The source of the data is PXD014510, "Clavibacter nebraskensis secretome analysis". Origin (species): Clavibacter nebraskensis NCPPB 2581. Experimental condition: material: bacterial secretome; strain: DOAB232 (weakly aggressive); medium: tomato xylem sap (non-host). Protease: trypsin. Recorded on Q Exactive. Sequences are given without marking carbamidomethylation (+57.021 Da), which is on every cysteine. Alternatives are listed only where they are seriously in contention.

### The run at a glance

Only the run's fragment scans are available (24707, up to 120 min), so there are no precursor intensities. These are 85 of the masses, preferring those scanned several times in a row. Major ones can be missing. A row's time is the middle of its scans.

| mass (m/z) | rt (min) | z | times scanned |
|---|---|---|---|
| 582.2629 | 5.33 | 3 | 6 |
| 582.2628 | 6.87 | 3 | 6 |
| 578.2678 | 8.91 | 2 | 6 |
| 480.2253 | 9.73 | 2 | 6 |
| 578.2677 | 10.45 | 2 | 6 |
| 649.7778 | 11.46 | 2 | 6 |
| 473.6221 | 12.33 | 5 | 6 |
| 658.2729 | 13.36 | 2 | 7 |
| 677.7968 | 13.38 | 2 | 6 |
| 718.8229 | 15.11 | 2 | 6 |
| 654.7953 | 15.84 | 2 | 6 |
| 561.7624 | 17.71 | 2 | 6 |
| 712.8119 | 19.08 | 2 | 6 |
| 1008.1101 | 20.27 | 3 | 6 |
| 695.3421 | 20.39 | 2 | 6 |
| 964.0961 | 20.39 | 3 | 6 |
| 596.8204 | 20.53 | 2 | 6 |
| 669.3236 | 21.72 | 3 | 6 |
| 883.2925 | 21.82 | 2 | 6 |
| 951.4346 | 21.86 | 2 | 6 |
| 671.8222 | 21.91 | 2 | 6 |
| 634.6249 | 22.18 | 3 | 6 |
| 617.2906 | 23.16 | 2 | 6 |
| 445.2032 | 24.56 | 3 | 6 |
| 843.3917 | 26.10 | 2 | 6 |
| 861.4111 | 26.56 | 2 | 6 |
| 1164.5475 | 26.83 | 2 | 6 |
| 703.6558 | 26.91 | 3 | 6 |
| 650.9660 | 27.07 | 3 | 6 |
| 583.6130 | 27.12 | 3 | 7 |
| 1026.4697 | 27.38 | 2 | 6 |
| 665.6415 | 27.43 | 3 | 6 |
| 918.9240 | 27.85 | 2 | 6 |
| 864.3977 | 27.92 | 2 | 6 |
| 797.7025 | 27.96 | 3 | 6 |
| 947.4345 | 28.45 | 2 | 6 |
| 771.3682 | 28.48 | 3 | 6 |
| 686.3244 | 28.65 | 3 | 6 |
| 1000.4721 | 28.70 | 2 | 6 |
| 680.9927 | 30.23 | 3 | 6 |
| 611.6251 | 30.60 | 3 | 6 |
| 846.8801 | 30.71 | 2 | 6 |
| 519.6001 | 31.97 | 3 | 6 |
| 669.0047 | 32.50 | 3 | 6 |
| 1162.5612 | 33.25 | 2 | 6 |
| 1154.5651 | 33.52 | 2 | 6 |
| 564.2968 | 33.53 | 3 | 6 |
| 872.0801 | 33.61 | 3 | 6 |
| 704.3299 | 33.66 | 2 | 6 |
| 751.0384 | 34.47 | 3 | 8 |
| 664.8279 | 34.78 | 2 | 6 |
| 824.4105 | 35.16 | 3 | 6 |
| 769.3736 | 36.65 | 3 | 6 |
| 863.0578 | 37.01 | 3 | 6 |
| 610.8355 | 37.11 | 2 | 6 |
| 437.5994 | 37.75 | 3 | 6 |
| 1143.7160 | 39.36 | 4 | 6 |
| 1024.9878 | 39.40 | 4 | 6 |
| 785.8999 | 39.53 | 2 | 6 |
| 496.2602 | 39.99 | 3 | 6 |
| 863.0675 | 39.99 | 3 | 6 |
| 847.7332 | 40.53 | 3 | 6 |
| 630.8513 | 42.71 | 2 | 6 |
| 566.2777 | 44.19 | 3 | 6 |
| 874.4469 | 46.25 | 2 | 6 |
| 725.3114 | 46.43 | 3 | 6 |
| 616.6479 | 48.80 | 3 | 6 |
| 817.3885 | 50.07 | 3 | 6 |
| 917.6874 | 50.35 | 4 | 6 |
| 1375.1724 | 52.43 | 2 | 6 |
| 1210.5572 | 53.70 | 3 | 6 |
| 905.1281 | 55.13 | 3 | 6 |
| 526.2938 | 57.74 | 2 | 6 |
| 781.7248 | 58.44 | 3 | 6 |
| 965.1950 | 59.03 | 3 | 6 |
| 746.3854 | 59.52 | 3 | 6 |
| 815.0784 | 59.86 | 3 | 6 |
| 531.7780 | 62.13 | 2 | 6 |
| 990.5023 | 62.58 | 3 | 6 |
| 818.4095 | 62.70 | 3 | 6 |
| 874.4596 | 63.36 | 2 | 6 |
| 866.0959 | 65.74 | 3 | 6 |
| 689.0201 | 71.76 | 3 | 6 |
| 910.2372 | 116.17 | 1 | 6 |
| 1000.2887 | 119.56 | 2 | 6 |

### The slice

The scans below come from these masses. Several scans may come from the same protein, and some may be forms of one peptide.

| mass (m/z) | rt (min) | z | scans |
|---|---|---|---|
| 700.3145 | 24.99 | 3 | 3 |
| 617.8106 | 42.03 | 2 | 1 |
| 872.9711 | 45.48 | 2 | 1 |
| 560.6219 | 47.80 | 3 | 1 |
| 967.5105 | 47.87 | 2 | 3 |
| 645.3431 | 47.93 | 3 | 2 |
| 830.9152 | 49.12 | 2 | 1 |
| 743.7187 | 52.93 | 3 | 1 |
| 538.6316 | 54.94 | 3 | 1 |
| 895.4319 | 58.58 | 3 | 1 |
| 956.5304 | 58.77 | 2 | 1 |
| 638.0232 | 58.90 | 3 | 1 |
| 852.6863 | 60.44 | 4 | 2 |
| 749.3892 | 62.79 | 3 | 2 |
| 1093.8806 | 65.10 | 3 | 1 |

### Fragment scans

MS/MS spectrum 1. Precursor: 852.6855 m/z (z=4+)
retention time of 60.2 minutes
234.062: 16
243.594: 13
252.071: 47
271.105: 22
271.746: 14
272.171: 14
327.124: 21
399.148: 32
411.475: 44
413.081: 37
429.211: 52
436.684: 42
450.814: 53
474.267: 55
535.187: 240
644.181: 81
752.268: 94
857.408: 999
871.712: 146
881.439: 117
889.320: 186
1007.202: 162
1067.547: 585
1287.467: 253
What each peak is: y4 474.27, y8 857.41, y8++ 429.21, y10 +PI 1067.55
Possible identities:
1) KLGIPVIGILDTNCDPDEVQYPIPGNDDAIR: toss-up, 60%
Source protein: Small ribosomal subunit protein uS2 (rpsB, A0AAI9EK97), if the peptide is right

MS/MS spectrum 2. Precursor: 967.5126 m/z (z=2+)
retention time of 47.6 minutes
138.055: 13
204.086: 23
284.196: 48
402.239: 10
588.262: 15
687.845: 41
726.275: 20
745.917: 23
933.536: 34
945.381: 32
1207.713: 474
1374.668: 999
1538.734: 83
What each peak is: y9 933.54, y14 1374.67, y14++ 687.85, b3 +LAV 284.20
Possible identities:
1) LAVLYPDGGDVTTSDLVAK: toss-up, 60%
Source protein: Large ribosomal subunit protein uL15 (rplO, A0AAI8ZK89), if the peptide is right

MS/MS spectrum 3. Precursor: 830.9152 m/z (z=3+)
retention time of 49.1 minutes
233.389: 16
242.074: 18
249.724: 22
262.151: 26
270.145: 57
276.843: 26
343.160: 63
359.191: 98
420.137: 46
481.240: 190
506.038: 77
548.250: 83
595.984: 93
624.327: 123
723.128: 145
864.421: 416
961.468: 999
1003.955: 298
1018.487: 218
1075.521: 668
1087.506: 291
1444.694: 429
What each peak is: no assignments
Possible identities: unassigned

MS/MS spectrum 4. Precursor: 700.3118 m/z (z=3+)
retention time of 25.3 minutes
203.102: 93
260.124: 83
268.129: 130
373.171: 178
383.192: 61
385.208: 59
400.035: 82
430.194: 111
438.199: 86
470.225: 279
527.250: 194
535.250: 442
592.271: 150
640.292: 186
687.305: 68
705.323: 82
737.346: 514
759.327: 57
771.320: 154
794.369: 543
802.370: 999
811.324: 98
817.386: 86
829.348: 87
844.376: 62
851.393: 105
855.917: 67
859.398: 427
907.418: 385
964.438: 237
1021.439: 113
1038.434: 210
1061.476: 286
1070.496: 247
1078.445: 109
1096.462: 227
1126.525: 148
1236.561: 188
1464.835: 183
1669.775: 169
What each peak is: no assignments
Possible identities: none found

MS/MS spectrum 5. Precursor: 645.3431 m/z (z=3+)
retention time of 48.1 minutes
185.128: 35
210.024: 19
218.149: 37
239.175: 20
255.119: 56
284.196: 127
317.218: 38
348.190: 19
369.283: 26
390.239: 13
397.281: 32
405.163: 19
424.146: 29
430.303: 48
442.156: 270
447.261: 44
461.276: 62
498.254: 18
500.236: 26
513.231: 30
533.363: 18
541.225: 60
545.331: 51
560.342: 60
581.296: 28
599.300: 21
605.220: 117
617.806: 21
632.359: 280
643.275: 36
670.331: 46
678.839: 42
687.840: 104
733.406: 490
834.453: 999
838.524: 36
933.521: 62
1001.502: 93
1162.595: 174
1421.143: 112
What each peak is: y2 +AK 218.15, y3 +V 317.22, y4 +L 430.30, y5 +D 545.33, y6 +S 632.36, y7 +T 733.41, y8 +T 834.45, y9 +V 933.52, y12 +GGD 1162.60, y14++ +PD 687.84, b2 +LA 185.13, b3 +V 284.20, b4 +L 397.28, b5 +Y 560.34, b10 1001.50, y14-H2O++ 678.84, a4 369.28, TTSD internal 405.16, PDGGD internal 442.16, AVLY internal 447.26, PDGGDV internal 541.23
Possible identities:
1) LAVLYPDGGDVTTSDLVAK: near certain, 99%
Source protein: Large ribosomal subunit protein uL15 (rplO, A0AAI8ZK89)

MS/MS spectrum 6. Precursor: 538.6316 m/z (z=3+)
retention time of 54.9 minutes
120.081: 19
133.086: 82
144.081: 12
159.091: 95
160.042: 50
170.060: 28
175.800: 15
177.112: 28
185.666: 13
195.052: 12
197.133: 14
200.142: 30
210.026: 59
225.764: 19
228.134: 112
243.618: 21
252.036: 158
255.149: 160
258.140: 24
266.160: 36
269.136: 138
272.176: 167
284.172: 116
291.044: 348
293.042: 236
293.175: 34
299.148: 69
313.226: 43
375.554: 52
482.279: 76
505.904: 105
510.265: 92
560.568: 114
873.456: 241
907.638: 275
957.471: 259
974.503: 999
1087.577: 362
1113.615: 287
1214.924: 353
What each peak is: y2 +HK 284.17, y7 873.46, y8 +T 974.50, y9 +L 1087.58, y2-H2O 266.16, y8-NH3 957.47, a2 272.18, LGG internal 228.13, F immonium 120.08, W immonium 159.09
Possible identities:
1) WLGGLLTNFQTVHK: likely, 80%
Source protein: Small ribosomal subunit protein uS2 (rpsB, A0AAI9EK97), if the peptide is right

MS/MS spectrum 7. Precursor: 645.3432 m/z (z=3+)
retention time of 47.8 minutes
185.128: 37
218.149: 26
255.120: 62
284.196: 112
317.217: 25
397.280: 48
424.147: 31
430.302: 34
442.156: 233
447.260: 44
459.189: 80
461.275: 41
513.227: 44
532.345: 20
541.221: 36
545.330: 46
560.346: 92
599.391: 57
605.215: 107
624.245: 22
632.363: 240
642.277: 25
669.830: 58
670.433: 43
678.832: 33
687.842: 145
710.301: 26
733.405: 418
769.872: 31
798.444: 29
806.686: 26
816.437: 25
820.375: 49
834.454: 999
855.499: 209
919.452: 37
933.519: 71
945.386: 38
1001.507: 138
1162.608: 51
The same precursor as scan 5 and at about the same time. Shared peaks include that scan's y4, y5, y6, y7, y8, y9, y12 and y14++.
What each peak is: y2 +AK 218.15, y3 +V 317.22, y4 +L 430.30, y5 +D 545.33, y6 +S 632.36, y7 +T 733.41, y8 +T 834.45, y9 +V 933.52, y12 +GGD 1162.61, y14++ +PD 687.84, b2 +LA 185.13, b3 +V 284.20, b4 +L 397.28, b5 +Y 560.35, b10 1001.51, y8-H2O 816.44, y14-H2O++ 678.83, a5 532.35, PDGGD internal 442.16, AVLY internal 447.26, PDGGDV internal 541.22
Possible identities:
1) LAVLYPDGGDVTTSDLVAK: near certain, 99%
Source protein: Large ribosomal subunit protein uL15 (rplO, A0AAI8ZK89)

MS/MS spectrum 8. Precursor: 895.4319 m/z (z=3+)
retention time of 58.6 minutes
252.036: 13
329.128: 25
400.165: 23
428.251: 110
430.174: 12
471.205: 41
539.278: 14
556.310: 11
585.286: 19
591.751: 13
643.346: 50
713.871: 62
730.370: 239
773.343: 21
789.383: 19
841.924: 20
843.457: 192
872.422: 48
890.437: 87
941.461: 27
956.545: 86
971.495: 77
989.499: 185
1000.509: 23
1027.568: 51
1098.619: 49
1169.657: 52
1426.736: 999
What each peak is: no assignments
Possible identities: not identified

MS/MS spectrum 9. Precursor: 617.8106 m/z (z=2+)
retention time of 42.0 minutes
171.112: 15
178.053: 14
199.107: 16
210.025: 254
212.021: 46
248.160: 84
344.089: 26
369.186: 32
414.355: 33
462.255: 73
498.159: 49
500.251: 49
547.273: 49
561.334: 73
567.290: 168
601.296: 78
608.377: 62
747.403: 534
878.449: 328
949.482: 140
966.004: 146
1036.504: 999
What each peak is: y2 +TK 248.16, y4 +VD 462.26, y5 +V 561.33, y6 +W 747.40, y7 +M 878.45, y8 +A 949.48, y9 +S 1036.50, y10++ +P 567.29, b2 +TP 199.11, a2 171.11, WVVD internal 500.25
Possible identities:
1) TPSAMWVVDTK: near certain, 99%
Source protein: Small ribosomal subunit protein uS2 (rpsB, A0AAI9EK97)

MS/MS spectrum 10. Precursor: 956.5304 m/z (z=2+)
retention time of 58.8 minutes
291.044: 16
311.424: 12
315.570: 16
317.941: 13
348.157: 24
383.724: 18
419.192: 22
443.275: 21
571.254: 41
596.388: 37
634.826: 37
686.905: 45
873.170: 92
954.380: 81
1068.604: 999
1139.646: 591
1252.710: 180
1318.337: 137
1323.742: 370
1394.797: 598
What each peak is: y10 1068.60, y11 +A 1139.65, y12 +L 1252.71, y13 +A 1323.74, y14 +A 1394.80, b3 +FEA 348.16, b4 +A 419.19
Possible identities:
1) FEAAVAALAPDLTSIAPVR: very likely, 90%
Source protein: Argininosuccinate synthase (argG, A0AAI8ZJ67)

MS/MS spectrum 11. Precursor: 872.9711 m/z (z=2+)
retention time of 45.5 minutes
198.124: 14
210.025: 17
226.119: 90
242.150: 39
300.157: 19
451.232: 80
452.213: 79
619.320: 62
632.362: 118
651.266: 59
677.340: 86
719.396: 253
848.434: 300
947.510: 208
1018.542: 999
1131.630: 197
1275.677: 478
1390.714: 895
What each peak is: y6 632.36, y7 +S 719.40, y8 +E 848.43, y9 +V 947.51, y10 +A 1018.54, y11 +I 1131.63, y13 +GS 1275.68, y14 +D 1390.71, b3 +AGI 242.15, AVE internal 300.16
Possible identities:
1) AGIIDGSIAVESPSSLTK: near certain, 99%
Source protein: ABC transporter, substrate-binding protein (CMN_00938, A0AAI8ZH81)

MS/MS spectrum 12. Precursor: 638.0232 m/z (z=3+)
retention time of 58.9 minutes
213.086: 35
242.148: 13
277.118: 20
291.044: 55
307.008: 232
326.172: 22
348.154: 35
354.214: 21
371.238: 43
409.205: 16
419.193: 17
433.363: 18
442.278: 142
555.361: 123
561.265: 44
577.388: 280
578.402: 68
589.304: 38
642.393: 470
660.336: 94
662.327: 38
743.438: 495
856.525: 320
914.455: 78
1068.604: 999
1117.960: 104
The same neutral mass as scan 10, at another charge and at about the same time. Shared peaks include scan 10's b3, b4 and y10.
What each peak is: y3 +PVR 371.24, y4 +A 442.28, y5 +I 555.36, y6 +S 642.39, y7 +T 743.44, y8 +L 856.53, y10 +PD 1068.60, b2 +FE 277.12, b3 +A 348.15, b4 +A 419.19, b6 +VA 589.30, b7 +A 660.34, y3-NH3 354.21, PD internal 213.09, AAV internal 242.15, PDL internal 326.17
Possible identities:
1) FEAAVAALAPDLTSIAPVR: near certain, 99%
Source protein: Argininosuccinate synthase (argG, A0AAI8ZJ67)

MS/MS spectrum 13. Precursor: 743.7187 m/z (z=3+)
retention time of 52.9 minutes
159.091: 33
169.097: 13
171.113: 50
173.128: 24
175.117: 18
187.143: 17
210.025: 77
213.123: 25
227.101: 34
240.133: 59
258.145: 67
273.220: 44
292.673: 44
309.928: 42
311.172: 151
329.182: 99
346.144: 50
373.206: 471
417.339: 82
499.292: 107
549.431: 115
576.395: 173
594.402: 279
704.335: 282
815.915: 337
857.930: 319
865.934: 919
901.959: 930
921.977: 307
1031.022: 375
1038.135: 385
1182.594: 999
What each peak is: y3 +PEK 373.21, y6 +TTE 704.34, y10 1182.59, y15++ 865.93, b2 +AV 171.11, b3 +S 258.15, b4 +A 329.18, b6 +VA 499.29, b3-H2O 240.13, b4-H2O 311.17, EP internal 227.10
Possible identities:
1) AVSAVATFSNVDHILTTEPEK: very likely, 90%
Source protein: ATP synthase gamma chain (atpG, A0AAI9EK45)

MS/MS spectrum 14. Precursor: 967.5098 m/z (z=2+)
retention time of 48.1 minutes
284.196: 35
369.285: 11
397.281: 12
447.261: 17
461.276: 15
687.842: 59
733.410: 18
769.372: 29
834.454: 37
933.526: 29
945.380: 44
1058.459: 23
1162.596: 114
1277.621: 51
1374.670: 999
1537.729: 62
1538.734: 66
Same neutral mass as scan 5, in a different charge state and at about the same time. The peaks in common include that scan's b3, b4, y7, y8, y9, y12 and y14++.
What each peak is: y7 733.41, y8 +T 834.45, y9 +V 933.53, y12 +GGD 1162.60, y13 +D 1277.62, y14 +P 1374.67, y14++ 687.84, y15 +Y 1537.73, y15++ 769.37, b3 +LAV 284.20, b4 +L 397.28, a4 369.29, AVLY internal 447.26, y15 isotope 1538.73
Possible identities:
1) LAVLYPDGGDVTTSDLVAK: very likely, 90%
Source protein: Large ribosomal subunit protein uL15 (rplO, A0AAI8ZK89)

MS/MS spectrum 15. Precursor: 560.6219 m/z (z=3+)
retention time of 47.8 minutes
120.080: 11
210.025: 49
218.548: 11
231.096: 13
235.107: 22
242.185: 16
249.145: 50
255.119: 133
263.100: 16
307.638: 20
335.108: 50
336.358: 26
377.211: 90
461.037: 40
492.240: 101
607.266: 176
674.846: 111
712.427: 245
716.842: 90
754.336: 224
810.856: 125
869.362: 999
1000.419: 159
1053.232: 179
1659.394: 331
What each peak is: y3 +TTR 377.21, y4 +D 492.24, y5 +D 607.27, y6 +F 754.34, y7 +D 869.36, b2 +LK 242.19, b6 712.43, DF-CO internal 235.11, DF internal 263.10, F immonium 120.08
Possible identities:
1) LKELDLVDFDDTTR: near certain, 99%
Source protein: Small ribosomal subunit protein uS2 (rpsB, A0AAI9EK97)

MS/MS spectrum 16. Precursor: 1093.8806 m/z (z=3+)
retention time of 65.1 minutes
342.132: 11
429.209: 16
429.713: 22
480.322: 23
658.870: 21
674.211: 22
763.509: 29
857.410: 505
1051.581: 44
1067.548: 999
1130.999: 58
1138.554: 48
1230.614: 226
What each peak is: y8 857.41, y8++ 429.21, y10 +PI 1067.55, y11 +Y 1230.61, b5 480.32, b8 +IGI 763.51, PDE internal 342.13
Possible identities:
1) LGIPVIGILDTNCDPDEVQYPIPGNDDAIR: toss-up, 60%
Source protein: Small ribosomal subunit protein uS2 (rpsB, A0AAI9EK97), if the peptide is right

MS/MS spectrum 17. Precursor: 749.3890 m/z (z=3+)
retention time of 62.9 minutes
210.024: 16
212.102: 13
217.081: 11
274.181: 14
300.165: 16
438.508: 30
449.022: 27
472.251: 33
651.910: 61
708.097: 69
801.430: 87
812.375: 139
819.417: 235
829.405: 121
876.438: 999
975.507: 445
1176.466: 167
What each peak is: y9 819.42, y10 +G 876.44, y11 +V 975.51, b7 829.41, b2-H2O 212.10, b7-NH3 812.38, SE internal 217.08
Possible identities:
1) QTEITQQISEIVGGADALASSK: toss-up, 60%
Source protein: ATP synthase gamma chain (atpG, A0AAI9EK45), if the peptide is right

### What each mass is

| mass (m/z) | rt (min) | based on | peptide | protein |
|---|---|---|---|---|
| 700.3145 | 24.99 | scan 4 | unlabelled | - |
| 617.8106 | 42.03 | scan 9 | TPSAMWVVDTK | rpsB |
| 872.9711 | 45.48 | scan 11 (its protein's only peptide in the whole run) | AGIIDGSIAVESPSSLTK | ABC transporter, substrate-binding protein (A0AAI8ZH81) (rests on one peptide) |
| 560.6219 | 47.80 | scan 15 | LKELDLVDFDDTTR | rpsB |
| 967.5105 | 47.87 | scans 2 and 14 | LAVLYPDGGDVTTSDLVAK | rplO |
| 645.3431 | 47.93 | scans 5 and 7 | LAVLYPDGGDVTTSDLVAK | rplO |
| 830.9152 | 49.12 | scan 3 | unlabelled | - |
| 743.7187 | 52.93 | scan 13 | AVSAVATFSNVDHILTTEPEK | atpG |
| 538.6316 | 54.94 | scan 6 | WLGGLLTNFQTVHK (uncertain) | rpsB, if the peptide is right |
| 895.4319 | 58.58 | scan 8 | unlabelled | - |
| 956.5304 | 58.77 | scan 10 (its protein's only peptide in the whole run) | FEAAVAALAPDLTSIAPVR | argG (rests on one peptide) |
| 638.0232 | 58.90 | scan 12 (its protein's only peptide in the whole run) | FEAAVAALAPDLTSIAPVR | argG (rests on one peptide) |
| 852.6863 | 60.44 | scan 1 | KLGIPVIGILDTNCDPDEVQYPIPGNDDAIR (uncertain) | rpsB, if the peptide is right |
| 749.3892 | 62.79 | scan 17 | QTEITQQISEIVGGADALASSK (uncertain) | atpG, if the peptide is right |
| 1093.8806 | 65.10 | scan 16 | LGIPVIGILDTNCDPDEVQYPIPGNDDAIR (uncertain) | rpsB, if the peptide is right |

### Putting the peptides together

- Scans 9 and 15: 2 peptides of Small ribosomal subunit protein uS2 (rpsB, A0AAI9EK97). These scans cover residues 114-127 and 157-167 of its 315 residues. Scans 1, 6 and 16 may belong here too.